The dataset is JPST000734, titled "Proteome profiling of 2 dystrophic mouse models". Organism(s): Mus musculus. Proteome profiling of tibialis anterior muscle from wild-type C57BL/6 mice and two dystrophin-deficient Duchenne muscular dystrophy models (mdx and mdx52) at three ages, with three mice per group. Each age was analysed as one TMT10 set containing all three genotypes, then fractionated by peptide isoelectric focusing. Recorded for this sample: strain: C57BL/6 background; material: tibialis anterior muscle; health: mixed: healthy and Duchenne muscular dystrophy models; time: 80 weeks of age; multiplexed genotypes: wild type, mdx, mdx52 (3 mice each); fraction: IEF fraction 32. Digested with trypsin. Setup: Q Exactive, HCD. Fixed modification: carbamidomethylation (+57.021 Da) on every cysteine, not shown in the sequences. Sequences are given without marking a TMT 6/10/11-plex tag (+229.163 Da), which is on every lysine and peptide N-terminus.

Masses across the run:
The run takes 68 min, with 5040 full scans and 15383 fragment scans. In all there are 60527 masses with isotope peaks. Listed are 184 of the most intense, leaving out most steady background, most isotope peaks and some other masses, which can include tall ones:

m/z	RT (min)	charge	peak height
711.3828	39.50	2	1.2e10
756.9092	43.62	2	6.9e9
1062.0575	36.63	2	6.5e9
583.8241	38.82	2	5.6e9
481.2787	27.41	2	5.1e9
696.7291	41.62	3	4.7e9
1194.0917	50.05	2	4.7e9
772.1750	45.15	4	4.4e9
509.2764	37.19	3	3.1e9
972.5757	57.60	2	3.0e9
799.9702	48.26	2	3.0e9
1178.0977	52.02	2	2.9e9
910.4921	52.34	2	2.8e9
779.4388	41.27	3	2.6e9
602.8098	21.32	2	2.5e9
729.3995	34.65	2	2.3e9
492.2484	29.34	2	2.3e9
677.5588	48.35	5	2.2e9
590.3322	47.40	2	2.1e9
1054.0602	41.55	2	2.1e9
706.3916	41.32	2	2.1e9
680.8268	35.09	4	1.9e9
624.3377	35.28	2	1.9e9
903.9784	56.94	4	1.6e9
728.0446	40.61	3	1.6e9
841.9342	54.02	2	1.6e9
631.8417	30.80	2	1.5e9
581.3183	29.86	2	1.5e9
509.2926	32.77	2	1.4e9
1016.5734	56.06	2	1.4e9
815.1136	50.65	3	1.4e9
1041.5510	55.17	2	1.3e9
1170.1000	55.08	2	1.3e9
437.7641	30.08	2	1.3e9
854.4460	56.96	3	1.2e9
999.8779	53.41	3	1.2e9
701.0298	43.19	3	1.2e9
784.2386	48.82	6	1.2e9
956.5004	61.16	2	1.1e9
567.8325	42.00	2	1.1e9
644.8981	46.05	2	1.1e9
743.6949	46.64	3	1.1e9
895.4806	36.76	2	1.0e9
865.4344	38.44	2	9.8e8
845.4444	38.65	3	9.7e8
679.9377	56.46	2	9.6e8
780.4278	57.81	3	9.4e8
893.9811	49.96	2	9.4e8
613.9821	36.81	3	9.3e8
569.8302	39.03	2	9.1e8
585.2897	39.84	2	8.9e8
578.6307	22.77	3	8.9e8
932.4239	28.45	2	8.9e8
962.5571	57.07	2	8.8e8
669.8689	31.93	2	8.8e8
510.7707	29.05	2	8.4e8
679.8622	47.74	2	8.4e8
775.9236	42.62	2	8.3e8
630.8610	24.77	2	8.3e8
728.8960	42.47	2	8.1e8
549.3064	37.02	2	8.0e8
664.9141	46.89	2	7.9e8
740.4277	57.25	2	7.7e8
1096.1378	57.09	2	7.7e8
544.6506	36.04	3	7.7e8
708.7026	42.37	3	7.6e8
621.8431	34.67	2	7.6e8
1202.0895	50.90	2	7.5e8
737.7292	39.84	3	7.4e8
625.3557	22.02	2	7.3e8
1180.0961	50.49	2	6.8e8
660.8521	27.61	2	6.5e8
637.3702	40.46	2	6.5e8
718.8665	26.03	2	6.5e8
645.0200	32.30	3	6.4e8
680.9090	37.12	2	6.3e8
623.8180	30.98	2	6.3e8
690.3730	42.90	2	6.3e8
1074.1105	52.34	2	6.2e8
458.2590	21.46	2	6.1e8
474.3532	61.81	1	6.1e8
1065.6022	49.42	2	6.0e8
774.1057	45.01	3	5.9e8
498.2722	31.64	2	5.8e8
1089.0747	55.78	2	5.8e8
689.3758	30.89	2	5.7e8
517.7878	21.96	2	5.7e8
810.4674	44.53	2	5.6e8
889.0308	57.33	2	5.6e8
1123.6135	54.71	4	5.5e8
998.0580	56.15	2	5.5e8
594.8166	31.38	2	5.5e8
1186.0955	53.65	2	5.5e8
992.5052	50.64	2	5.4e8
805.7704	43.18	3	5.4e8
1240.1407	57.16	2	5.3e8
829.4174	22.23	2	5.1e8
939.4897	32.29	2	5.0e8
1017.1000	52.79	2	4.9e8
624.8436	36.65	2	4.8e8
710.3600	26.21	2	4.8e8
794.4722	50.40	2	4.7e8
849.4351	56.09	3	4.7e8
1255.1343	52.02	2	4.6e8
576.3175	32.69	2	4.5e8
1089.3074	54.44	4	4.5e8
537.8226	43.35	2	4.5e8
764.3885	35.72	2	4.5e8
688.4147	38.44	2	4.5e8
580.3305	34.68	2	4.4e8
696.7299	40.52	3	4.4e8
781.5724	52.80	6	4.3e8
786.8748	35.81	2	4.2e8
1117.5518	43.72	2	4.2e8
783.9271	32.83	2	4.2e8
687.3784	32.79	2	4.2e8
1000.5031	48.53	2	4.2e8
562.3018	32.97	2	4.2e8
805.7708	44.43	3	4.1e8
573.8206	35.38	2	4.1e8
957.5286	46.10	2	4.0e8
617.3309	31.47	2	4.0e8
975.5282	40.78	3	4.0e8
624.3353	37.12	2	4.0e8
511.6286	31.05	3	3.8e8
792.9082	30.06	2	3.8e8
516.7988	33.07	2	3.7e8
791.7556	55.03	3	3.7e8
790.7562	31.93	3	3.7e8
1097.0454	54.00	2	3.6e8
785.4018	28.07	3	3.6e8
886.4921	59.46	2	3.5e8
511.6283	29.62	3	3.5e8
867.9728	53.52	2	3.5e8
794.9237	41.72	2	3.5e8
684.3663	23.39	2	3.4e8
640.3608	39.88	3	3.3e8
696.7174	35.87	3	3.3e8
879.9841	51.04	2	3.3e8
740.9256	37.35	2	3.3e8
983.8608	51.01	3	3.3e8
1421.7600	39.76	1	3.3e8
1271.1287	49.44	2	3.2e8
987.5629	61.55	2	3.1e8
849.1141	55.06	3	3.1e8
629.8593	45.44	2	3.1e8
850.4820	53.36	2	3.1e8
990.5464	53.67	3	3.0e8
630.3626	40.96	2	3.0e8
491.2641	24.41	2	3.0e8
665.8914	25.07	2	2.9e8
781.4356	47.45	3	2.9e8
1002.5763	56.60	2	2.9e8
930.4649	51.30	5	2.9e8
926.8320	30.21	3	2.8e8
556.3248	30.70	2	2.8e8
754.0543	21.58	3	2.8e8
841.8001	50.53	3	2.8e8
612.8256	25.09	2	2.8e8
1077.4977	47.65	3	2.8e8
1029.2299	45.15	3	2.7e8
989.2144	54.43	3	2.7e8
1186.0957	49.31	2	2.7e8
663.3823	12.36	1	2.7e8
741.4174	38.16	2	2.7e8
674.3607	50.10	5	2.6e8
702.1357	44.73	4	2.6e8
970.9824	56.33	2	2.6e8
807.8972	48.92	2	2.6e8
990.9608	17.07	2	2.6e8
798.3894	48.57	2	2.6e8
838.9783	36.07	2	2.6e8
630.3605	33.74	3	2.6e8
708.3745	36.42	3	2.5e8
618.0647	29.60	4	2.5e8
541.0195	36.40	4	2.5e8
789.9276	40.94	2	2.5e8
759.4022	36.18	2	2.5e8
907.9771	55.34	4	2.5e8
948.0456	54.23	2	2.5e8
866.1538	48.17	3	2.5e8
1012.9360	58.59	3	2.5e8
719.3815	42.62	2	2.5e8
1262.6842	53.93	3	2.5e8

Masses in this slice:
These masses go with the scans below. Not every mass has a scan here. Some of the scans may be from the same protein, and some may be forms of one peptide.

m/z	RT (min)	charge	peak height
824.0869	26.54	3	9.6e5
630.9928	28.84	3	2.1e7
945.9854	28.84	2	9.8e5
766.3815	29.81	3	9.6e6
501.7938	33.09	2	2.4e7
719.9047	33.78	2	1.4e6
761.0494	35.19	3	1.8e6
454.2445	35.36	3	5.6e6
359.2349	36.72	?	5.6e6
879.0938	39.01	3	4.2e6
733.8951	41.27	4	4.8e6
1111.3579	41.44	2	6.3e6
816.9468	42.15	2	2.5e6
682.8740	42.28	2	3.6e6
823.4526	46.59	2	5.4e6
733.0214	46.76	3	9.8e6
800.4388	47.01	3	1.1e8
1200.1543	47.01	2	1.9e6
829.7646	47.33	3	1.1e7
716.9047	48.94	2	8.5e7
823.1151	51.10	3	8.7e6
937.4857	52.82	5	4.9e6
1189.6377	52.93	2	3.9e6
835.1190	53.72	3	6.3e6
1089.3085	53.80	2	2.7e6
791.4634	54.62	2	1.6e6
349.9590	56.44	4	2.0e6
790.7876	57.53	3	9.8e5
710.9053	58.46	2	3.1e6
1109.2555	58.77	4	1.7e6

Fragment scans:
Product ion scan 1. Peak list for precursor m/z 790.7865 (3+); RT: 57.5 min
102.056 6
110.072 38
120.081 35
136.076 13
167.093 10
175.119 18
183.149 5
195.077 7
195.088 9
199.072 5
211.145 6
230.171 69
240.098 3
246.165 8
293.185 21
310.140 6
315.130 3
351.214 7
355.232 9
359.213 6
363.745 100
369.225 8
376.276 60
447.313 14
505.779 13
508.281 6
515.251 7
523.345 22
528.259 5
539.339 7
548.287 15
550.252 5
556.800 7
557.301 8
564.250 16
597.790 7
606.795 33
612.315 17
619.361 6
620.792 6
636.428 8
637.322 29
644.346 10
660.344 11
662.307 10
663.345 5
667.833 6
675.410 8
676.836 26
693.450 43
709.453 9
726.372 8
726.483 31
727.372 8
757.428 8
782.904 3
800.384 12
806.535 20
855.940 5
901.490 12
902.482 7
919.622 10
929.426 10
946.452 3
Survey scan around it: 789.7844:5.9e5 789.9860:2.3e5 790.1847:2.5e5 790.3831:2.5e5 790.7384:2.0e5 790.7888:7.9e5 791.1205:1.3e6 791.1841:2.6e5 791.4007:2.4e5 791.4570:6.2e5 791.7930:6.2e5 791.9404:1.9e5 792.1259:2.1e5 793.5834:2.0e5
Peak assignments:
m/z 376.28: y1 +K
m/z 523.35: y2 +F
m/z 636.43: y3 +L
m/z 693.45: y4 +G
m/z 806.54: y5 +I
m/z 919.62: y6 +L
m/z 644.35: b4
m/z 757.43: b5 +L
m/z 548.29: b9^2
m/z 612.32: b10^2 +Q
m/z 676.84: b11^2 +E
m/z 726.37: b12^2 +V
m/z 782.90: b13^2 +L
m/z 667.83: b11-H2O^2
m/z 315.13: internal GQE
m/z 102.06: imm(E)
m/z 110.07: imm(H)
m/z 120.08: imm(F)
m/z 230.17: tag ion
Peptide matches:
1) VEADLAGH[Oxidation]GQEVLIGLFK (0.50)

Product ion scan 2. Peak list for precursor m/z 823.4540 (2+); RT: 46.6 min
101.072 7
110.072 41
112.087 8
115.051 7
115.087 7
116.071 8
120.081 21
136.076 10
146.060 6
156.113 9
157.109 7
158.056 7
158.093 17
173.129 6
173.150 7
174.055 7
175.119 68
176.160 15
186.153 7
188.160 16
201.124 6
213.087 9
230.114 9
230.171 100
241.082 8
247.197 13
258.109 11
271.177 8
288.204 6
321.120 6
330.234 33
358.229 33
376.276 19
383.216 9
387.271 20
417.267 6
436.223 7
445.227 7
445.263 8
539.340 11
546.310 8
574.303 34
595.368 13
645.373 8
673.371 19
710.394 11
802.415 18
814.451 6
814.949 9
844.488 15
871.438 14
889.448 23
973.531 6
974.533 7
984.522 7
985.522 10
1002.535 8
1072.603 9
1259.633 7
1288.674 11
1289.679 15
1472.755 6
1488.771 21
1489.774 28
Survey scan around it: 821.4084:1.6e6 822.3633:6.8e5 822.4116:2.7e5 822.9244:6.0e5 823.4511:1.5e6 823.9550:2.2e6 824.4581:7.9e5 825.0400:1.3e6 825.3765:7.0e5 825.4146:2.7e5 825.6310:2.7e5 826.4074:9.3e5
Peak assignments:
m/z 175.12: y1 +R
m/z 288.20: y2 +L
m/z 387.27: y3 +V
m/z 844.49: y7
m/z 973.53: y8 +E
m/z 1072.60: y9 +V
m/z 1288.67: y11 +SE
m/z 358.23: b1 +Q
m/z 445.26: b2 +S
m/z 574.30: b3 +E
m/z 673.37: b4 +V
m/z 802.42: b5 +E
m/z 889.45: b6 +S
m/z 1002.54: b7 +I
m/z 1259.63: b9 +QE
m/z 157.11: y1-H2O
m/z 158.09: y1-NH3
m/z 271.18: y2-NH3
m/z 871.44: b6-H2O
m/z 984.52: b7-H2O
m/z 330.23: a1
m/z 417.27: a2
m/z 546.31: a3
m/z 645.37: a4
m/z 974.53: a7
m/z 814.45: p-H2O^2
m/z 173.13: internal SI-CO
m/z 201.12: internal SI
m/z 230.11: internal QE-CO
m/z 258.11: internal QE
m/z 101.07: imm(Q)
m/z 112.09: imm(R-NH3)
m/z 230.17: tag ion
m/z 814.95: p-H2O^2 M+1
m/z 1289.68: y11 M+1
Peptide matches:
1) QSEVESIQEVLR (0.99)

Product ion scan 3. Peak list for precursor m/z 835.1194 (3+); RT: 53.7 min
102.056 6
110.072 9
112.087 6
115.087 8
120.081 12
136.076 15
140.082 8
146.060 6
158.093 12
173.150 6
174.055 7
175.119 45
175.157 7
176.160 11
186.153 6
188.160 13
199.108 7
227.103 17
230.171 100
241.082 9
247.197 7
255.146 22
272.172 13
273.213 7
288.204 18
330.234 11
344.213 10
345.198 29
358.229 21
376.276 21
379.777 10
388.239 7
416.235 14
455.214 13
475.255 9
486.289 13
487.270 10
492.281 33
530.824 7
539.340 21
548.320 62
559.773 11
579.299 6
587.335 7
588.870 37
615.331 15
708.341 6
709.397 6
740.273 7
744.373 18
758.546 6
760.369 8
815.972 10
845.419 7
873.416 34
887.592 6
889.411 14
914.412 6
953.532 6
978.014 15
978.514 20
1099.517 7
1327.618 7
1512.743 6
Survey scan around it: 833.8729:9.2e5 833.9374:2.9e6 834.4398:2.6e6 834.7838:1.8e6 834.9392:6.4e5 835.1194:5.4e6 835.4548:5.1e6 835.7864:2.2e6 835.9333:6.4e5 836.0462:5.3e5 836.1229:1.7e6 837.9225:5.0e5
Peak assignments:
m/z 175.12: y1 +R
m/z 272.17: y2 +P
m/z 548.32: y4 +LY
m/z 345.20: b1 +D
m/z 416.24: b2 +A
m/z 487.27: b3 +A
m/z 760.37: b6 +SGE
m/z 889.41: b7 +E
m/z 978.01: b14^2
m/z 158.09: y1-NH3
m/z 255.15: y2-NH3
m/z 388.24: a2
m/z 102.06: imm(E)
m/z 112.09: imm(R-NH3)
m/z 120.08: imm(F)
m/z 136.08: imm(Y)
m/z 230.17: tag ion
m/z 978.51: b14^2 M+1
Peptide matches:
1) DAASGEEIGKFYLDLYPR at M+1 (0.90)

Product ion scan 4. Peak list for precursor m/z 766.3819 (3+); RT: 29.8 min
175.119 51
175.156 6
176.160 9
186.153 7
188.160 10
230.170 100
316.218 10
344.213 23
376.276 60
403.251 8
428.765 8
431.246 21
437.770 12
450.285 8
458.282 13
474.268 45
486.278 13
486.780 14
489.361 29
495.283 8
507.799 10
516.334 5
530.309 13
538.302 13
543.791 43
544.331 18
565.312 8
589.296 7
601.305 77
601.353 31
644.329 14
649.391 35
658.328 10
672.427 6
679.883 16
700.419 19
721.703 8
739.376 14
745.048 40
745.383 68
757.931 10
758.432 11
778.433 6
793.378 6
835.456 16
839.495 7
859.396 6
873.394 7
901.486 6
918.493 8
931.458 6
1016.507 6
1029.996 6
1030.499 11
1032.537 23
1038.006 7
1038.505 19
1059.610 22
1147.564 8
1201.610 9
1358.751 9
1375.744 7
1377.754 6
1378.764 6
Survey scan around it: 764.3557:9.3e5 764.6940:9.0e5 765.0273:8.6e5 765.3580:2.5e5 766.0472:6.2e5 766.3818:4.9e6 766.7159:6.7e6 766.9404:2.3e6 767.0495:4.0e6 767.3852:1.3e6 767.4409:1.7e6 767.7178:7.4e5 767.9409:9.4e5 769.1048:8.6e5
Peak assignments:
m/z 376.28: y1 +K
m/z 489.36: y2 +L
m/z 649.39: y3 +C
m/z 778.43: y4 +E
m/z 835.46: y5 +G
m/z 344.21: b1 +N
m/z 431.25: b2 +S
m/z 544.33: b3 +L
m/z 601.35: b4 +G
m/z 700.42: b5 +V
m/z 428.77: b6^2 +R
m/z 486.28: b7^2 +D
m/z 543.79: b8^2 +D
m/z 1201.61: b9 +D
m/z 601.31: b9^2
m/z 658.33: b10^2 +N
m/z 918.49: y6-CH4SO
m/z 1032.54: y7-CH4SO
m/z 1147.56: y8-CH4SO
m/z 839.50: b6-NH3
m/z 316.22: a1
m/z 403.25: a2
m/z 516.33: a3
m/z 672.43: a5
m/z 745.05: p-CH4SO^3
m/z 230.17: tag ion
m/z 486.78: b7^2 M+1
m/z 745.38: p-CH4SO^3 M+1
Peptide matches:
1) NSLGVRDDDNM[Oxidation]GECLK (0.99)

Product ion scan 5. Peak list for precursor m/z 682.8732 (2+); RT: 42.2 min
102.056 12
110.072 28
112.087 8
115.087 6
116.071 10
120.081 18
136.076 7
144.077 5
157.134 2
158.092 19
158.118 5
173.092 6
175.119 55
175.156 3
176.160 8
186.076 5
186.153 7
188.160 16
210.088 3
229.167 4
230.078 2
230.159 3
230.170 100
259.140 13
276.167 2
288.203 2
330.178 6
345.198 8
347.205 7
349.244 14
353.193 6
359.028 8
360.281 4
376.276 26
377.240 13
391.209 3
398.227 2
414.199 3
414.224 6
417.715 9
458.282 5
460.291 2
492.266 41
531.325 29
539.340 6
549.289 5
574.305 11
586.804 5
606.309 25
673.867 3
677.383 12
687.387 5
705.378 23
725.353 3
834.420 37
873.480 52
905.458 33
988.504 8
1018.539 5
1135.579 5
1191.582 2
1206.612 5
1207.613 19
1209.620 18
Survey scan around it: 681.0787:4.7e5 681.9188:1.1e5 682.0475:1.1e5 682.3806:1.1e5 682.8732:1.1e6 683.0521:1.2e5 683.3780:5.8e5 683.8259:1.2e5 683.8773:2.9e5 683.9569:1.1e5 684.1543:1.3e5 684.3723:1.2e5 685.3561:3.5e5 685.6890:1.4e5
Peak assignments:
m/z 175.12: y1 +R
m/z 276.17: y2 +T
m/z 347.21: y3 +A
m/z 460.29: y4 +I
m/z 531.33: y5 +A
m/z 873.48: y9
m/z 988.50: y10 +D
m/z 377.24: b1 +F
m/z 492.27: b2 +D
m/z 549.29: b3 +G
m/z 606.31: b4 +G
m/z 705.38: b5 +V
m/z 834.42: b6 +E
m/z 905.46: b7 +A
m/z 1018.54: b8 +I
m/z 158.09: y1-NH3
m/z 259.14: y2-NH3
m/z 330.18: y3-NH3
m/z 349.24: a1
m/z 677.38: a5
m/z 673.87: p-H2O^2
m/z 173.09: internal AT
m/z 230.08: internal DGG
m/z 102.06: imm(E)
m/z 112.09: imm(R-NH3)
m/z 120.08: imm(F)
m/z 230.17: tag ion
Peptide matches:
1) FDGGVEAIATR (0.99)

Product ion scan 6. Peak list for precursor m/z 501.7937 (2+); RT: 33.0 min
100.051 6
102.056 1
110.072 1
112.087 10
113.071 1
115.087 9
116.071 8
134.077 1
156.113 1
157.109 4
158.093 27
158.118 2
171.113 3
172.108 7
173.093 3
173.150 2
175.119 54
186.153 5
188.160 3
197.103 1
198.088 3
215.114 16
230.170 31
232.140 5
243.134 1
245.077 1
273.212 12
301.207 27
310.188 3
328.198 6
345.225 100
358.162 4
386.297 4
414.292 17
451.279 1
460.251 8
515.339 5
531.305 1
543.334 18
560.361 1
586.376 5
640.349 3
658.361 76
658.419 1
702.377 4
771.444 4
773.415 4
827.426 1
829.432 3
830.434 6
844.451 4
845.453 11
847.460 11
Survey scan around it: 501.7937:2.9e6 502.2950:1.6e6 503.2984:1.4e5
Peak assignments:
m/z 175.12: y1 +R
m/z 232.14: y2 +G
m/z 345.23: y3 +L
m/z 460.25: y4 +D
m/z 702.38: y6 +LE
m/z 301.21: b1 +A
m/z 414.29: b2 +L
m/z 543.33: b3 +E
m/z 658.36: b4 +D
m/z 771.44: b5 +L
m/z 157.11: y1-H2O
m/z 158.09: y1-NH3
m/z 215.11: y2-NH3
m/z 328.20: y3-NH3
m/z 640.35: b4-H2O
m/z 273.21: a1
m/z 386.30: a2
m/z 515.34: a3
m/z 171.11: internal LG
m/z 243.13: internal LE
m/z 245.08: internal ED
m/z 358.16: internal LED
m/z 102.06: imm(E)
m/z 112.09: imm(R-NH3)
m/z 230.17: tag ion
Peptide matches:
1) ALEDLGR (0.99)

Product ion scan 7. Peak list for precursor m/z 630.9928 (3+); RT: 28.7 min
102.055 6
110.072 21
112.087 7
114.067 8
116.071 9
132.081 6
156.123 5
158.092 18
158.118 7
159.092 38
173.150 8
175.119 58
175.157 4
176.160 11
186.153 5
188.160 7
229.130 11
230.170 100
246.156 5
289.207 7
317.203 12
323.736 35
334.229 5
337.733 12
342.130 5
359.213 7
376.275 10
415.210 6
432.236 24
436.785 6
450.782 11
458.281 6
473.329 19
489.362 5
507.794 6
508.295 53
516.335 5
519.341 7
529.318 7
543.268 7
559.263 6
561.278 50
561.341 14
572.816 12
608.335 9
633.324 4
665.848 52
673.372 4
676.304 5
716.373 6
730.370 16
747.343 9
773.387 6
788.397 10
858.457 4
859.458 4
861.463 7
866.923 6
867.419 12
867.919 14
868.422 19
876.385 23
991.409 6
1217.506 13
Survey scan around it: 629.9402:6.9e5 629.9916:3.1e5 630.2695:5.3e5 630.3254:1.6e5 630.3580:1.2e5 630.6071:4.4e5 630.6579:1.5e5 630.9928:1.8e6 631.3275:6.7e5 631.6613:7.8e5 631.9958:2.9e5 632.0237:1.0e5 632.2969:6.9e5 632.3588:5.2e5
Peak assignments:
m/z 175.12: y1 +R
m/z 246.16: y2 +A
m/z 432.24: y3 +W
m/z 561.28: y4 +E
m/z 676.30: y5 +D
m/z 747.34: y6 +A
m/z 876.39: y7 +E
m/z 991.41: y8 +D
m/z 1217.51: y10 +PE
m/z 317.20: b1 +S
m/z 337.73: b2^2 +K
m/z 450.78: b4^2 +PE
m/z 508.30: b5^2 +D
m/z 572.82: b6^2 +E
m/z 608.34: b7^2 +A
m/z 665.85: b8^2 +D
m/z 730.37: b9^2 +E
m/z 158.09: y1-NH3
m/z 229.13: y2-NH3
m/z 415.21: y3-NH3
m/z 543.27: y4-H2O
m/z 289.21: a1
m/z 342.13: internal PED
m/z 102.06: imm(E)
m/z 112.09: imm(R-NH3)
m/z 159.09: imm(W)
m/z 230.17: tag ion
Peptide matches:
1) SKPEDEADEWAR (0.99)

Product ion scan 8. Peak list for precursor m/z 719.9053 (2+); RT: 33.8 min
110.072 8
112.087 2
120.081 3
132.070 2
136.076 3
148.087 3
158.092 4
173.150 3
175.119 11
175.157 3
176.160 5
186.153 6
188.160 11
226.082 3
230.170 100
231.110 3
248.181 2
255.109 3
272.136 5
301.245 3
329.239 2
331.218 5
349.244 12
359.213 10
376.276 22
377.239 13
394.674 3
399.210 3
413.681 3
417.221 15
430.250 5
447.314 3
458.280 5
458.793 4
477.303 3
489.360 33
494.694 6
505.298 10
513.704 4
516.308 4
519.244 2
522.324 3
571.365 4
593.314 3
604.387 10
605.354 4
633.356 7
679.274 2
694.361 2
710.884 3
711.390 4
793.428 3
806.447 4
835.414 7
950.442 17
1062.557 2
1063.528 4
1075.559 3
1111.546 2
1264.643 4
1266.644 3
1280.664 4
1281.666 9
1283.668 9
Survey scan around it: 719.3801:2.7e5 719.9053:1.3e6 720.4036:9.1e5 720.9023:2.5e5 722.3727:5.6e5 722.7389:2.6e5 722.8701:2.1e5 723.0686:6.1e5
Peak assignments:
m/z 376.28: y1 +K
m/z 489.36: y2 +L
m/z 604.39: y3 +D
m/z 806.45: y5 +SD
m/z 1062.56: y7 +QQ
m/z 377.24: b1 +F
m/z 505.30: b2 +Q
m/z 633.36: b3 +Q
m/z 835.41: b5 +SD
m/z 950.44: b6 +D
m/z 1063.53: b7 +L
m/z 349.24: a1
m/z 477.30: a2
m/z 711.39: p-NH3^2
m/z 120.08: imm(F)
m/z 230.17: tag ion
Peptide matches:
1) FQQSDDLK (0.99)

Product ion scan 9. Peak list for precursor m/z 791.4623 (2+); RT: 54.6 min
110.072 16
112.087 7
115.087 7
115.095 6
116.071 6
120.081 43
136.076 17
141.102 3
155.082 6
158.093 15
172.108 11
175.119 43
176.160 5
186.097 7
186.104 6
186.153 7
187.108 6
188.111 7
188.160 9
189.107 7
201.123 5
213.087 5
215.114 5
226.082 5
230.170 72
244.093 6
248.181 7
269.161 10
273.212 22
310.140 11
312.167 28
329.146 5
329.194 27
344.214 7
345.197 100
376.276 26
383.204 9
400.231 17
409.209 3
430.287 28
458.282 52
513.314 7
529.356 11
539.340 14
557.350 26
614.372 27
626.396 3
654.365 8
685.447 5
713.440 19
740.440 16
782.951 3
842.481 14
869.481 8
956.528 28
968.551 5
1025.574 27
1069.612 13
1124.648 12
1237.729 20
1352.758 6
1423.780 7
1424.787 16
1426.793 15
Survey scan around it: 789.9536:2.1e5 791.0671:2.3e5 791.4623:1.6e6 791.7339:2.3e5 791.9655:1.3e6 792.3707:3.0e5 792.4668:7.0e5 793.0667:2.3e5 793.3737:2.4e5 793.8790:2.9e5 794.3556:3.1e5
Peak assignments:
m/z 175.12: y1 +R
m/z 329.19: y3 +PG
m/z 400.23: y4 +A
m/z 513.31: y5 +I
m/z 626.40: y6 +L
m/z 740.44: y7 +N
m/z 869.48: y8 +E
m/z 968.55: y9 +V
m/z 1025.57: y10 +G
m/z 1124.65: y11 +V
m/z 1237.73: y12 +L
m/z 345.20: b1 +D
m/z 458.28: b2 +L
m/z 557.35: b3 +V
m/z 614.37: b4 +G
m/z 713.44: b5 +V
m/z 842.48: b6 +E
m/z 956.53: b7 +N
m/z 1069.61: b8 +L
m/z 158.09: y1-NH3
m/z 215.11: y2-NH3
m/z 312.17: y3-NH3
m/z 383.20: y4-NH3
m/z 539.34: b3-H2O
m/z 430.29: a2
m/z 529.36: a3
m/z 685.45: a5
m/z 782.95: p-NH3^2
m/z 155.08: internal PG
m/z 226.08: internal EN-H2O
m/z 244.09: internal EN
m/z 112.09: imm(R-NH3)
m/z 230.17: tag ion
Peptide matches:
1) DLVGVENLIAPGR (0.99)

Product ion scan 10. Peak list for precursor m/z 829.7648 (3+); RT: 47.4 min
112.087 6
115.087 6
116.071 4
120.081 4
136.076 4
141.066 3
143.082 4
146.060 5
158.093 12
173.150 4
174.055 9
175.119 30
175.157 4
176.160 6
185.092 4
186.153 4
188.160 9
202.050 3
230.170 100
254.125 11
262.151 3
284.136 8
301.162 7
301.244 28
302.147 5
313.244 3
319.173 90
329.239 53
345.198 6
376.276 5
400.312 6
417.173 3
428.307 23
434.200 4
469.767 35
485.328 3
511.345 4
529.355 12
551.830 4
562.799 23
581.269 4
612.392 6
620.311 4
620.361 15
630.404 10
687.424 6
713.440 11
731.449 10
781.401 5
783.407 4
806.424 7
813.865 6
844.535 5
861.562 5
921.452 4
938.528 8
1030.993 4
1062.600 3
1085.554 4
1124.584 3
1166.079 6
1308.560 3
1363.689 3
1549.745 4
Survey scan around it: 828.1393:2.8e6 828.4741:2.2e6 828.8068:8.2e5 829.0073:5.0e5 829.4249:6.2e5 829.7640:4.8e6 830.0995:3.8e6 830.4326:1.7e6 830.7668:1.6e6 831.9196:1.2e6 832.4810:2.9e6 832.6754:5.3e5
Peak assignments:
m/z 175.12: y1 +R
m/z 262.15: y2 +S
m/z 319.17: y3 +G
m/z 434.20: y4 +D
m/z 581.27: y5 +F
m/z 938.53: y6 +K
m/z 469.77: y6^2
m/z 1124.58: y8 +AD
m/z 562.80: y8^2
m/z 620.31: y9^2 +D
m/z 329.24: b1 +V
m/z 428.31: b2 +V
m/z 529.36: b3 +T
m/z 630.40: b4 +T
m/z 731.45: b5 +T
m/z 844.54: b6 +L
m/z 1062.60: b7 +W[Dioxidation]
m/z 1363.69: b10 +GED
m/z 158.09: y1-NH3
m/z 301.16: y3-H2O
m/z 302.15: y3-NH3
m/z 417.17: y4-NH3
m/z 813.87: y12-NH3^2
m/z 511.35: b3-H2O
m/z 612.39: b4-H2O
m/z 713.44: b5-H2O
m/z 301.24: a1
m/z 400.31: a2
m/z 620.36: internal DKF
m/z 112.09: imm(R-NH3)
m/z 120.08: imm(F)
m/z 230.17: tag ion
Peptide matches:
1) VVTTTLW[Dioxidation]GEDADKFDGSR (0.90)

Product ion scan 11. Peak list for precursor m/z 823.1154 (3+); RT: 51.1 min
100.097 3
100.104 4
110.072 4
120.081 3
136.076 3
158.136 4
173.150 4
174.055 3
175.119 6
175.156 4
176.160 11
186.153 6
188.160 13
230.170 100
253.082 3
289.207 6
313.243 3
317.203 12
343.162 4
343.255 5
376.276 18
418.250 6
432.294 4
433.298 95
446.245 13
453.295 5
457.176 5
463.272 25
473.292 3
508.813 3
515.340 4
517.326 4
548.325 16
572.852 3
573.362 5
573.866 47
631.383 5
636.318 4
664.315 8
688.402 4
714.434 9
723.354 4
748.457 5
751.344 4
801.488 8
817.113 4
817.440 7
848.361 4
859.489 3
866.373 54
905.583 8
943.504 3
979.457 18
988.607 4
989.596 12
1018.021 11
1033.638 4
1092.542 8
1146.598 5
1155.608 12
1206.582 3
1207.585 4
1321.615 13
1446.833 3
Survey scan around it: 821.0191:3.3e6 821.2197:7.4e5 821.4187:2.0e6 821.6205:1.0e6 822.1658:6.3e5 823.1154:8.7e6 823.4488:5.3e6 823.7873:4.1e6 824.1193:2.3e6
Peak assignments:
m/z 376.28: y1 +K
m/z 433.30: y2 +G
m/z 548.33: y3 +D
m/z 905.58: y4 +K
m/z 453.30: y4^2
m/z 1033.64: y5 +Q
m/z 517.33: y5^2
m/z 573.87: y6^2 +L
m/z 631.38: y7^2 +D
m/z 688.40: y8^2 +N
m/z 801.49: y10^2 +LL
m/z 317.20: b1 +S
m/z 446.25: b2 +E
m/z 664.32: b3 +W[Dioxidation]
m/z 751.34: b4 +S
m/z 866.37: b5 +D
m/z 979.46: b6 +L
m/z 1092.54: b7 +L
m/z 1206.58: b8 +N
m/z 1321.62: b9 +D
m/z 1018.02: b13^2
m/z 508.81: y5-NH3^2
m/z 848.36: b5-H2O
m/z 289.21: a1
m/z 418.25: a2
m/z 636.32: a3
m/z 723.35: a4
m/z 817.11: p-H2O^3
m/z 817.44: p-NH3^3
m/z 343.16: internal LND
m/z 473.29: internal KD
m/z 714.43: internal DLQK
m/z 230.17: tag ion
m/z 1207.59: b8 M+1
Peptide matches:
1) SEW[Dioxidation]SDLLNDLQKDGK (0.90)

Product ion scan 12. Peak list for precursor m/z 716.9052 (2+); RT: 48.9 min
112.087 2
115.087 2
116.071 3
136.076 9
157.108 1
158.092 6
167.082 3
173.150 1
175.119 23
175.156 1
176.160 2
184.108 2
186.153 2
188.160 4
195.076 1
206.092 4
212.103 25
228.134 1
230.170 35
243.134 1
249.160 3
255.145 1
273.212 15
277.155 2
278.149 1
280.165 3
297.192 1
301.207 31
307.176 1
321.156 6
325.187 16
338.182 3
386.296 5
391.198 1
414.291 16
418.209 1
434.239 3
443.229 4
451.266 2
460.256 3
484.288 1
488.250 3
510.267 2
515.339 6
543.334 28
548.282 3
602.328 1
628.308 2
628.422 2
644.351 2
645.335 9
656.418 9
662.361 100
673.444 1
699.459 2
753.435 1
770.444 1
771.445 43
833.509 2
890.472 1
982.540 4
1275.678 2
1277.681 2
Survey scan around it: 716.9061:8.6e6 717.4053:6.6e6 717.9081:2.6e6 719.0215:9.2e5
Peak assignments:
m/z 175.12: y1 +R
m/z 338.18: y2 +Y
m/z 451.27: y3 +L
m/z 662.36: y5 +PN
m/z 890.47: y7 +LD
m/z 301.21: b1 +A
m/z 414.29: b2 +L
m/z 543.33: b3 +E
m/z 656.42: b4 +L
m/z 771.45: b5 +D
m/z 982.54: b7 +PN
m/z 157.11: y1-H2O
m/z 158.09: y1-NH3
m/z 321.16: y2-NH3
m/z 434.24: y3-NH3
m/z 548.28: y4-NH3
m/z 645.34: y5-NH3
m/z 753.44: b5-H2O
m/z 273.21: a1
m/z 386.30: a2
m/z 515.34: a3
m/z 628.42: a4
m/z 184.11: internal PN-CO
m/z 212.10: internal PN
m/z 228.13: internal NL
m/z 243.13: internal LE
m/z 249.16: internal LY-CO
m/z 277.16: internal LY
m/z 325.19: internal PNL
m/z 391.20: internal NLY
m/z 488.25: internal PNLY
m/z 112.09: imm(R-NH3)
m/z 136.08: imm(Y)
m/z 230.17: tag ion
Peptide matches:
1) ALELDPNLYR (0.99)

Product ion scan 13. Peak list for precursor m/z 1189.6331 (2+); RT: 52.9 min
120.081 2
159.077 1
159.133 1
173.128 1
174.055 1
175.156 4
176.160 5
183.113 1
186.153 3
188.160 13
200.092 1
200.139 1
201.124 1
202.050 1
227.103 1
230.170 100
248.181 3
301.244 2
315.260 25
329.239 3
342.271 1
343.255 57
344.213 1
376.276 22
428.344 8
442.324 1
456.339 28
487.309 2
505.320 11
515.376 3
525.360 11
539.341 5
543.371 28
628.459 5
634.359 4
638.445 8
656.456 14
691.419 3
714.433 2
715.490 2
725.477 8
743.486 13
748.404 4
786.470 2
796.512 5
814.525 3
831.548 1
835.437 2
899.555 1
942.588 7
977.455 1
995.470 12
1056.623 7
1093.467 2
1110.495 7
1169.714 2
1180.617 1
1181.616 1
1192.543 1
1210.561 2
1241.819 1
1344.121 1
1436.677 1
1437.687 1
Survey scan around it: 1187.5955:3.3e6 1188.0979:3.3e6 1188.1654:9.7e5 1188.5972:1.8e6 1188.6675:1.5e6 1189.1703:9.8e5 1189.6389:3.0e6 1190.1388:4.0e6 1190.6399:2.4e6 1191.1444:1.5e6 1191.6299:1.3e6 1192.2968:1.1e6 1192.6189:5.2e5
Peak assignments:
m/z 376.28: y1 +K
m/z 505.32: y2 +E
m/z 634.36: y3 +E
m/z 748.40: y4 +N
m/z 835.44: y5 +S
m/z 995.47: y6 +C
m/z 1110.50: y7 +D
m/z 343.26: b1 +L
m/z 456.34: b2 +I
m/z 543.37: b3 +S
m/z 656.46: b4 +L
m/z 743.49: b5 +S
m/z 814.53: b6 +A
m/z 942.59: b7 +Q
m/z 1056.62: b8 +N
m/z 1169.71: b9 +L
m/z 487.31: y2-H2O
m/z 977.46: y6-H2O
m/z 1093.47: y7-NH3
m/z 1192.54: y8-NH3
m/z 525.36: b3-H2O
m/z 638.45: b4-H2O
m/z 725.48: b5-H2O
m/z 796.51: b6-H2O
m/z 315.26: a1
m/z 428.34: a2
m/z 515.38: a3
m/z 628.46: a4
m/z 715.49: a5
m/z 159.08: internal SA
m/z 173.13: internal IS-CO
m/z 183.11: internal IS-H2O
m/z 201.12: internal IS
m/z 230.17: tag ion
Peptide matches:
1) LISLSAQNLVDCSNEEK (0.99)

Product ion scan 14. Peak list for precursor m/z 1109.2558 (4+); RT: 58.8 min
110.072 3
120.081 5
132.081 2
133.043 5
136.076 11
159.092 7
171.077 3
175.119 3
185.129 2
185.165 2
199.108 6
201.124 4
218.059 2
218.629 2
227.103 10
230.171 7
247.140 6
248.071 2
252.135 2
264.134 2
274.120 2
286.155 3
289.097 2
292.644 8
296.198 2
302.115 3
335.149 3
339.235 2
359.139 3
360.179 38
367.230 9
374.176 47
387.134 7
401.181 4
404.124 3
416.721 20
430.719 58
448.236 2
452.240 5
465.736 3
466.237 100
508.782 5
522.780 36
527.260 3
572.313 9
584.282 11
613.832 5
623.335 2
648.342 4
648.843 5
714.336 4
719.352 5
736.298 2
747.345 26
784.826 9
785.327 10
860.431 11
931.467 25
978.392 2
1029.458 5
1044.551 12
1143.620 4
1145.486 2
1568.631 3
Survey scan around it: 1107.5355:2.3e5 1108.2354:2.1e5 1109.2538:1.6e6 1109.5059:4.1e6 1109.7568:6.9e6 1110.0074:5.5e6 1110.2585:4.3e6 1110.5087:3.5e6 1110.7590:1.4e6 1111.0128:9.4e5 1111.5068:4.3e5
Peak assignments:
m/z 175.12: y1 +R
m/z 335.15: y2 +C
m/z 448.24: y3 +L
m/z 714.34: y5 +EH
m/z 1029.46: y7 +WE
m/z 736.30: y11^2
m/z 1568.63: y12 +P
m/z 784.83: y12^2
m/z 367.23: b1 +H
m/z 527.26: b2 +C
m/z 264.13: b2^2
m/z 584.28: b3 +G
m/z 292.64: b3^2
m/z 747.35: b4 +Y
m/z 374.18: b4^2
m/z 860.43: b5 +L
m/z 430.72: b5^2
m/z 931.47: b6 +A
m/z 466.24: b6^2
m/z 1044.55: b7 +L
m/z 522.78: b7^2
m/z 1143.62: b8 +V
m/z 572.31: b8^2
m/z 613.83: b9-H2O^2
m/z 339.24: a1
m/z 719.35: a4
m/z 185.13: internal LA
m/z 199.11: internal PE-CO
m/z 201.12: internal VT
m/z 218.06: internal CG
m/z 227.10: internal PE
m/z 248.07: internal SC
m/z 274.12: internal LC
m/z 286.16: internal WV
m/z 289.10: internal CGA
m/z 302.12: internal DW
m/z 387.13: internal PEC
m/z 401.18: internal DWV
m/z 404.12: internal CGAD
m/z 110.07: imm(H)
m/z 120.08: imm(F)
m/z 133.04: imm(C(cam))
m/z 136.08: imm(Y)
m/z 159.09: imm(W)
m/z 230.17: tag ion
m/z 785.33: y12^2 M+1
Peptide matches:
1) HCGYLALVTSLSCGADWVFIPECPPDDDWEEHLCR (0.90)

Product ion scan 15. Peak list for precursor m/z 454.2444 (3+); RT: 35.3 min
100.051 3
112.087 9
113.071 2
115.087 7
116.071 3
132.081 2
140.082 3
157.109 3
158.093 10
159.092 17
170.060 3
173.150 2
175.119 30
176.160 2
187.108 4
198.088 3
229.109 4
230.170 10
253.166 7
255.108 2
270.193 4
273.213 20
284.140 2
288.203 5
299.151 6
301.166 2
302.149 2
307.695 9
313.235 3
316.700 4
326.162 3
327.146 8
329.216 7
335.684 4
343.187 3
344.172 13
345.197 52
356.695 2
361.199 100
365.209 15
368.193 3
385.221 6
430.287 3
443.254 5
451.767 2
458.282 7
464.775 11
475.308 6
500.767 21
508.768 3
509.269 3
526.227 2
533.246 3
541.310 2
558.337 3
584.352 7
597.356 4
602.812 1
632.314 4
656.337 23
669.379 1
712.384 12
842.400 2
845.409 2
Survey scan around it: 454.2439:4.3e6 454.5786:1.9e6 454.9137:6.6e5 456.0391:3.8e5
Peak assignments:
m/z 175.12: y1 +R
m/z 361.20: y2 +W
m/z 533.25: y4 +GD
m/z 632.31: y5 +V
m/z 508.77: y8^2 +LRD
m/z 345.20: b1 +D
m/z 458.28: b2 +L
m/z 307.70: b3^2 +R
m/z 365.21: b4^2 +D
m/z 443.25: b6^2 +VG
m/z 500.77: b7^2 +D
m/z 157.11: y1-H2O
m/z 158.09: y1-NH3
m/z 343.19: y2-H2O
m/z 344.17: y2-NH3
m/z 597.36: b3-NH3
m/z 712.38: b4-NH3
m/z 356.70: b4-NH3^2
m/z 430.29: a2
m/z 270.19: internal LR
m/z 385.22: internal LRD
m/z 112.09: imm(R-NH3)
m/z 159.09: imm(W)
m/z 230.17: tag ion
m/z 509.27: y8^2 M+1
Peptide matches:
1) DLRDVGDWR (0.99)

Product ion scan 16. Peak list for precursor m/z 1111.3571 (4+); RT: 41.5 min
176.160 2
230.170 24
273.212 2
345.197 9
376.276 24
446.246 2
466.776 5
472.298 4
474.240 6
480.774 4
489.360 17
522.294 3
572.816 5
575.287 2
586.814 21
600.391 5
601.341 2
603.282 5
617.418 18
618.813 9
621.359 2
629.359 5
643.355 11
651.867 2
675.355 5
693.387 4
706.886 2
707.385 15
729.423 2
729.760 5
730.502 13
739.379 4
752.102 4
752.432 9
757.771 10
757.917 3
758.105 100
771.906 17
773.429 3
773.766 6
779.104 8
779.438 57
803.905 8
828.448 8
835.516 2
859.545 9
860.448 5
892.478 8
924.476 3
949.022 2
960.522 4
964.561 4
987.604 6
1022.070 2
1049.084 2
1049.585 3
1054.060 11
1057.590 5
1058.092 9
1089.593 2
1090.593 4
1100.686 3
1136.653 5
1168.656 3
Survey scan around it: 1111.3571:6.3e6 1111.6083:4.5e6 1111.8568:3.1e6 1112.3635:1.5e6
Peak assignments: none
Peptide matches: no reliable match

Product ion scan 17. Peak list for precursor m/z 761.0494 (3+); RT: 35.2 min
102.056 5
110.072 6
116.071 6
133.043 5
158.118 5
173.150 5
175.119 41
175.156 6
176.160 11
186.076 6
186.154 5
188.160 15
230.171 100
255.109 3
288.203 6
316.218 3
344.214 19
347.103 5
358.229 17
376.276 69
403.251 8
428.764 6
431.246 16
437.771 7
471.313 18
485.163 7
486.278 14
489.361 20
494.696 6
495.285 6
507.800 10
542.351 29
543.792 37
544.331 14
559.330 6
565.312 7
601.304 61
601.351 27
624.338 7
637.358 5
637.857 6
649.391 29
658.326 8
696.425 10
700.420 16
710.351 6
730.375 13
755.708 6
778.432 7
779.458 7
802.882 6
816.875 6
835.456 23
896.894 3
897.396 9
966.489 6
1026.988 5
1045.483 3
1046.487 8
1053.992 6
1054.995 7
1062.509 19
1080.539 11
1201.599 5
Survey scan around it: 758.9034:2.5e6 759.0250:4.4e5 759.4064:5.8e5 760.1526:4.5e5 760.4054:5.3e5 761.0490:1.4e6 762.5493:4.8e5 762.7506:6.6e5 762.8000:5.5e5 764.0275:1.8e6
Compared with scan 4, this peptide measures about 16.00 Da lighter. The peaks in common include that scan's b9, b9^2, b10^2, y1, y2, y3, y4 and y5.
Peak assignments:
m/z 376.28: y1 +K
m/z 489.36: y2 +L
m/z 649.39: y3 +C
m/z 778.43: y4 +E
m/z 835.46: y5 +G
m/z 966.49: y6 +M
m/z 1080.54: y7 +N
m/z 344.21: b1 +N
m/z 431.25: b2 +S
m/z 544.33: b3 +L
m/z 601.35: b4 +G
m/z 700.42: b5 +V
m/z 428.76: b6^2 +R
m/z 486.28: b7^2 +D
m/z 543.79: b8^2 +D
m/z 1201.60: b9 +D
m/z 601.30: b9^2
m/z 658.33: b10^2 +N
m/z 816.88: b13^2 +MGE
m/z 896.89: b14^2 +C
m/z 316.22: a1
m/z 403.25: a2
m/z 347.10: internal GEC
m/z 102.06: imm(E)
m/z 133.04: imm(C(cam))
m/z 230.17: tag ion
Peptide matches:
1) NSLGVRDDDNMGECLK (0.99)

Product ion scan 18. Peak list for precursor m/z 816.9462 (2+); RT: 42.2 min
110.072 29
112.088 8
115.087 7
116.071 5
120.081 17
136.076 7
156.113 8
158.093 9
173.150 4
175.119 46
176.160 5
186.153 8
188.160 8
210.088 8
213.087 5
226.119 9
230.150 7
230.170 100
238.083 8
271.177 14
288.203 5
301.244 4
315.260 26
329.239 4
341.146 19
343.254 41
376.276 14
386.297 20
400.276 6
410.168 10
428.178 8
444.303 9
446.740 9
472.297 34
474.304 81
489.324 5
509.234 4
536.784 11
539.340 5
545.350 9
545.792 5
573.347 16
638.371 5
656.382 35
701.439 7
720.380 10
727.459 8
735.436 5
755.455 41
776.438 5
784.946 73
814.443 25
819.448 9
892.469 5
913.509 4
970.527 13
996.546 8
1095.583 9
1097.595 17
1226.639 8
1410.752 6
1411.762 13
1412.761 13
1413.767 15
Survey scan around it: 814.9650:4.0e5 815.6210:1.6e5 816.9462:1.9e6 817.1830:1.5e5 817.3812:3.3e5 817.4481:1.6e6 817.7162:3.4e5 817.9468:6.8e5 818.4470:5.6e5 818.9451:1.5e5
Peak assignments:
m/z 175.12: y1 +R
m/z 288.20: y2 +L
m/z 474.30: y4 +SV
m/z 814.44: y7 +PQD
m/z 913.51: y8 +V
m/z 343.25: b1 +L
m/z 472.30: b2 +E
m/z 573.35: b3 +T
m/z 720.38: b4 +M[Oxidation]
m/z 819.45: b5 +V
m/z 158.09: y1-NH3
m/z 271.18: y2-NH3
m/z 996.55: y9-CH4SO
m/z 1097.60: y10-CH4SO
m/z 1226.64: y11-CH4SO
m/z 656.38: b4-CH4SO
m/z 755.46: b5-CH4SO
m/z 1095.58: b8-CH4SO
m/z 315.26: a1
m/z 444.30: a2
m/z 545.35: a3
m/z 784.95: p-CH4SO^2
m/z 341.15: internal PQD
m/z 428.18: internal PQDS
m/z 112.09: imm(R-NH3)
m/z 230.17: tag ion
Peptide matches:
1) LETM[Oxidation]VPQDSVLR (0.99)

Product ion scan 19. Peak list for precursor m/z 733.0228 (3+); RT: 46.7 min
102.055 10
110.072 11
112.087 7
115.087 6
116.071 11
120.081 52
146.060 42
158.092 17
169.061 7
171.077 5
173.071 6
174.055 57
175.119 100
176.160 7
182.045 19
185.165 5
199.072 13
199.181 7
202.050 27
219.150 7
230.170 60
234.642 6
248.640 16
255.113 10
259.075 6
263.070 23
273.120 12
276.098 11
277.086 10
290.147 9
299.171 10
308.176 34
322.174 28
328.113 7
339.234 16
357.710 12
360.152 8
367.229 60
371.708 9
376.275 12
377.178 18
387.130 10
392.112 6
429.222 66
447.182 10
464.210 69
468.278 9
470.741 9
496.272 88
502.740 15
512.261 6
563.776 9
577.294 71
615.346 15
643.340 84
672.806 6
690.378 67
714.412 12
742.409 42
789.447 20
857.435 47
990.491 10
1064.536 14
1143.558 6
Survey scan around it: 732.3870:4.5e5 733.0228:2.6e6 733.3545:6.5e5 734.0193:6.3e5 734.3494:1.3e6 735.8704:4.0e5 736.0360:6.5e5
Peak assignments:
m/z 175.12: y1 +R
m/z 290.15: y2 +D
m/z 377.18: y3 +S
m/z 464.21: y4 +S
m/z 577.29: y5 +L
m/z 690.38: y6 +L
m/z 789.45: y7 +V
m/z 1064.54: y9 +GW[Dioxidation]
m/z 367.23: b1 +H
m/z 496.27: b2 +E
m/z 248.64: b2^2
m/z 643.34: b3 +F
m/z 322.17: b3^2
m/z 742.41: b4 +V
m/z 371.71: b4^2
m/z 857.44: b5 +D
m/z 429.22: b5^2
m/z 502.74: b6^2 +M[Oxidation]
m/z 158.09: y1-NH3
m/z 273.12: y2-NH3
m/z 360.15: y3-NH3
m/z 447.18: y4-NH3
m/z 990.49: y8-NH3
m/z 339.23: a1
m/z 468.28: a2
m/z 615.35: a3
m/z 714.41: a4
m/z 259.08: internal M[Oxidation]E-H2O
m/z 263.07: internal DM[Oxidation]
m/z 276.10: internal GW[Dioxidation]
m/z 277.09: internal M[Oxidation]E
m/z 392.11: internal DM[Oxidation]E
m/z 102.06: imm(E)
m/z 110.07: imm(H)
m/z 112.09: imm(R-NH3)
m/z 120.08: imm(F)
m/z 230.17: tag ion
Peptide matches:
1) HEFVDM[Oxidation]EGW[Dioxidation]VLLSSDR (0.90)

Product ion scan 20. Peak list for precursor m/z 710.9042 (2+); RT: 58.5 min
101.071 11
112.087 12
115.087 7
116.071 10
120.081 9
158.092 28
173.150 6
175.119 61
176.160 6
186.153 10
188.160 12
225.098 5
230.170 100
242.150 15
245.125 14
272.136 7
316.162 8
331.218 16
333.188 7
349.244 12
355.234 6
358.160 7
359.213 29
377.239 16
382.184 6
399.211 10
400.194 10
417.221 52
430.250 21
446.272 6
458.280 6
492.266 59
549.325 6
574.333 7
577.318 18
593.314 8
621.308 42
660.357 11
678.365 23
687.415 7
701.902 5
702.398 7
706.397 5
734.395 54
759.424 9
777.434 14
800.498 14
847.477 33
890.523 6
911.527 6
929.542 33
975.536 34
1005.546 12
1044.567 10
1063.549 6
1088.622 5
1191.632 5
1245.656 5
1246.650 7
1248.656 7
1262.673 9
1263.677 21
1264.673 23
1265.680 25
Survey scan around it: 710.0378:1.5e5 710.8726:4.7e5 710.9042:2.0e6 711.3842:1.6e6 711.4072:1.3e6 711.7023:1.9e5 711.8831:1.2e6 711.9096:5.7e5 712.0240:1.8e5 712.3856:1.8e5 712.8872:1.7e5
Peak assignments:
m/z 175.12: y1 +R
m/z 333.19: y3 +AS
m/z 446.27: y4 +L
m/z 574.33: y5 +Q
m/z 687.42: y6 +L
m/z 800.50: y7 +L
m/z 929.54: y8 +E
m/z 1044.57: y9 +D
m/z 377.24: b1 +F
m/z 492.27: b2 +D
m/z 621.31: b3 +E
m/z 734.40: b4 +L
m/z 847.48: b5 +L
m/z 975.54: b6 +Q
m/z 1088.62: b7 +L
m/z 158.09: y1-NH3
m/z 245.13: y2-NH3
m/z 316.16: y3-NH3
m/z 911.53: y8-H2O
m/z 349.24: a1
m/z 593.31: a3
m/z 706.40: a4
m/z 701.90: p-H2O^2
m/z 242.15: internal LQ
m/z 355.23: internal LLQ
m/z 358.16: internal DEL
m/z 101.07: imm(Q)
m/z 112.09: imm(R-NH3)
m/z 120.08: imm(F)
m/z 230.17: tag ion
m/z 702.40: p-H2O^2 M+1
Peptide matches:
1) FDELLQLASR (0.99)
Probably mixed in: EAFTVIDQNR [z=2] - y3 417.22, b2 430.25, b3 577.32, b4 678.37, b5 777.43, b6 890.52, b7 1005.55, y9 1063.55

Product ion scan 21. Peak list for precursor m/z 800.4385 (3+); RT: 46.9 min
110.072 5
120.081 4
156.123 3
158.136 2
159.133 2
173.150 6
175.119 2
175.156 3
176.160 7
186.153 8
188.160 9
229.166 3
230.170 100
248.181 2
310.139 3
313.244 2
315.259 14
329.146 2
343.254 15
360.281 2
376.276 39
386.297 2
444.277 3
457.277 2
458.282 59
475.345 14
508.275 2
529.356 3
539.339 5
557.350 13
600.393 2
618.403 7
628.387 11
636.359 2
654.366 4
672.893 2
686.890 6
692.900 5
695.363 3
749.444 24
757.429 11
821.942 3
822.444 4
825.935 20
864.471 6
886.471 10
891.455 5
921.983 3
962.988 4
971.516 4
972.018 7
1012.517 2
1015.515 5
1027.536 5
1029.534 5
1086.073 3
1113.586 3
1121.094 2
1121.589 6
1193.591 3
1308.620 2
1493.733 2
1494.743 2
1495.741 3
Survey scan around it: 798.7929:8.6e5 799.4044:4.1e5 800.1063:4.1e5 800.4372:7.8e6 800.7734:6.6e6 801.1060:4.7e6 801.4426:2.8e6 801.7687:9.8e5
Peak assignments:
m/z 376.28: y1 +K
m/z 475.35: y2 +V
m/z 618.40: y3 +E[Methyl]
m/z 749.44: y4 +M
m/z 864.47: y5 +D
m/z 1027.54: y6 +Y
m/z 692.90: y7^2 +K
m/z 821.94: y9^2 +EE
m/z 921.98: y11^2 +AE
m/z 971.52: y12^2 +V
m/z 343.25: b1 +I
m/z 458.28: b2 +D
m/z 557.35: b3 +V
m/z 628.39: b4 +A
m/z 757.43: b5 +E
m/z 886.47: b6 +E
m/z 1015.52: b7 +E
m/z 686.89: b8^2 +K
m/z 825.94: b10^2 +YD
m/z 891.46: b11^2 +M
m/z 962.99: b12^2 +E[Methyl]
m/z 1012.52: b13^2 +V
m/z 600.39: y3-H2O
m/z 539.34: b3-H2O
m/z 315.26: a1
m/z 529.36: a3
m/z 636.36: internal KYD
m/z 230.17: tag ion
m/z 822.44: y9^2 M+1
m/z 972.02: y12^2 M+1
Peptide matches:
1) IDVAEEEKYDME[Methyl]VK (0.90)

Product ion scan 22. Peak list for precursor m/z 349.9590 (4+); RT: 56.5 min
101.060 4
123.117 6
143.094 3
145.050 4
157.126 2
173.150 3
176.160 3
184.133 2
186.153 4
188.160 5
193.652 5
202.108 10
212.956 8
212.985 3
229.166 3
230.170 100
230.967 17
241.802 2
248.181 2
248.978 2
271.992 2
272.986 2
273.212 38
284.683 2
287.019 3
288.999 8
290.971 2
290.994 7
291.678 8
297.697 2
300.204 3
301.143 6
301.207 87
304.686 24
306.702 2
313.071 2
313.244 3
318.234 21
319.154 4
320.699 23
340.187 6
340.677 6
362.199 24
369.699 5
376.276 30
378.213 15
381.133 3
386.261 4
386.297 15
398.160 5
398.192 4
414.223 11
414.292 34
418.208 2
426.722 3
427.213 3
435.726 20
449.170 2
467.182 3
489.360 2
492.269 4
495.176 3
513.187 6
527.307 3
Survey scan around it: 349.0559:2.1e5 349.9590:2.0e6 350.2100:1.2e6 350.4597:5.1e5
Peak assignments:
m/z 376.28: y1 +K
m/z 489.36: y2 +L
m/z 378.21: y4^2 +D[Cation:Ca]L
m/z 435.73: y5^2 +D
m/z 492.27: y6^2 +L
m/z 301.21: b1 +A
m/z 414.29: b2 +I
m/z 369.70: y4-NH3^2
m/z 426.72: y5-H2O^2
m/z 427.21: y5-NH3^2
m/z 273.21: a1
m/z 386.30: a2
m/z 495.18: internal ILDD[Cation:Ca]
m/z 230.17: tag ion
Peptide matches:
1) AILDDLLK and a calcium ion in place of two protons (+37.947 Da), position not fixed by the fragments (0.90)

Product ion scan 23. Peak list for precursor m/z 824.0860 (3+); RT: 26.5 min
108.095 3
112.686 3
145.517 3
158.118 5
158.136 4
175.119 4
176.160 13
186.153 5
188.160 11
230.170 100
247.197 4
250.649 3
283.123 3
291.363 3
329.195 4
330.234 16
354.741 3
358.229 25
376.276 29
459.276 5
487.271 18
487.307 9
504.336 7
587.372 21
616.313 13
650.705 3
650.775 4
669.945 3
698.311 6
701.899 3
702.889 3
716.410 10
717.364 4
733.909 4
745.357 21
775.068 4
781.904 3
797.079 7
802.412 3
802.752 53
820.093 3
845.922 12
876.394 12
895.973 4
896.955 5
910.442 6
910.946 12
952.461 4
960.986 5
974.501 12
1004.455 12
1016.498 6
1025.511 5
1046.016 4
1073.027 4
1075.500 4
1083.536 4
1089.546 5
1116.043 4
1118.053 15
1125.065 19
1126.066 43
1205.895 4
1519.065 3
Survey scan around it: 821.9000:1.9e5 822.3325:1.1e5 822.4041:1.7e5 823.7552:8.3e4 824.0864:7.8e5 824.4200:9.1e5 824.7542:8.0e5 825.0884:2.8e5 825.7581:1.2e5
Peak assignments:
m/z 376.28: y1 +K
m/z 504.34: y2 +Q
m/z 358.23: b1 +Q
m/z 487.27: b2 +E
m/z 616.31: b3 +E
m/z 745.36: b4 +E
m/z 876.39: b5 +M
m/z 1004.46: b6 +Q
m/z 1075.50: b7 +A
m/z 845.92: b10^2 +KEE
m/z 910.44: b11^2 +E
m/z 487.31: y2-NH3
m/z 587.37: y3-CH4SO
m/z 716.41: y4-CH4SO
m/z 974.50: y6-CH4SO
m/z 330.23: a1
m/z 459.28: a2
m/z 717.36: a4
m/z 802.75: p-CH4SO^3
m/z 230.17: tag ion
m/z 910.95: b11^2 M+1
Peptide matches:
1) QEEEMQAKEEEM[Oxidation]QK (0.99)

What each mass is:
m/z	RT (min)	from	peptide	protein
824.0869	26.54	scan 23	QEEEMQAKEEEM[Oxidation]QK	Myh11
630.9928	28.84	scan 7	SKPEDEADEWAR	Ldb3
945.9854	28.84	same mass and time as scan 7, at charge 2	SKPEDEADEWAR	Ldb3
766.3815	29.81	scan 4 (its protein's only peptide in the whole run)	NSLGVRDDDNM[Oxidation]GECLK	Irgm1 (rests on one peptide)
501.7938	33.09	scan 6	ALEDLGR	Acsl1
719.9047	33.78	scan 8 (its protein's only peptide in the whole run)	FQQSDDLK	Ogfod1 (rests on one peptide)
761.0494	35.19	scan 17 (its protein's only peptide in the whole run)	NSLGVRDDDNMGECLK	Irgm1 (rests on one peptide)
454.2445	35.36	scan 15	DLRDVGDWR	Tnni2
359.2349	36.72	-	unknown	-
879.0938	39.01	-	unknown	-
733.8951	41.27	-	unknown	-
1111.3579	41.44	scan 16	unknown	-
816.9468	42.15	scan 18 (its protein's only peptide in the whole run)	LETM[Oxidation]VPQDSVLR	Tacc2 (rests on one peptide)
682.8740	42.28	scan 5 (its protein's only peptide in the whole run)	FDGGVEAIATR	Man1a1 (rests on one peptide)
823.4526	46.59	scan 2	QSEVESIQEVLR	Macf1
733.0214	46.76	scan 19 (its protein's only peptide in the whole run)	HEFVDM[Oxidation]EGW[Dioxidation]VLLSSDR	Lama5 (rests on one peptide)
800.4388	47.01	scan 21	IDVAEEEKYDME[Methyl]VK	Tnni2
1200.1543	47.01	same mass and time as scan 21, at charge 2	IDVAEEEKYDME[Methyl]VK	Tnni2
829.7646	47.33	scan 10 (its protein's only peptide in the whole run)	VVTTTLW[Dioxidation]GEDADKFDGSR	Rpa1 (rests on one peptide)
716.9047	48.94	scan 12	ALELDPNLYR	Myh11 (or a close relative)
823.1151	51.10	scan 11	SEW[Dioxidation]SDLLNDLQKDGK	Pfkm
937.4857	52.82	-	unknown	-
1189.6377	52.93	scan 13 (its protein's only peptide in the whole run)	LISLSAQNLVDCSNEEK	Ctss (rests on one peptide)
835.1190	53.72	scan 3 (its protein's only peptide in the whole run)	DAASGEEIGKFYLDLYPR at M+1	Thop1 (rests on one peptide)
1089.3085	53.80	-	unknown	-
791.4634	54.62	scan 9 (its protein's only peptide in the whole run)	DLVGVENLIAPGR	Farp2 (rests on one peptide)
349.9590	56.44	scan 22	AILDDLLK plus a calcium ion in place of two protons (+37.947 Da), site not determined	Acsl1
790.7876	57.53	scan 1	VEADLAGH[Oxidation]GQEVLIGLFK (only a guess)	Mb, if the peptide is right
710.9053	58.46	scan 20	FDELLQLASR	Pank4
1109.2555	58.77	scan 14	HCGYLALVTSLSCGADWVFIPECPPDDDWEEHLCR	Pfkm

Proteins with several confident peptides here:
- Scans 6 and 22: 2 peptides of Long-chain-fatty-acid--CoA ligase 1 (Acsl1, P41216). These scans cover residues 251-257 and 634-641 of its 699 residues.
- Scans 11 and 14: 2 peptides of ATP-dependent 6-phosphofructokinase, muscle type (Pfkm, P47857). These scans cover residues 130-144 and 211-245 of its 780 residues.
- Scans 12 and 23: 2 peptides of Myosin-11 (Myh11, O08638). These scans cover residues 753-762 and 850-863 of its 1972 residues. 1 of the peptides could also come from a close relative.
- Scans 15 and 21: 2 peptides of Troponin I, fast skeletal muscle (Tnni2, P13412). These scans cover residues 72-85 and 154-162 of its 182 residues.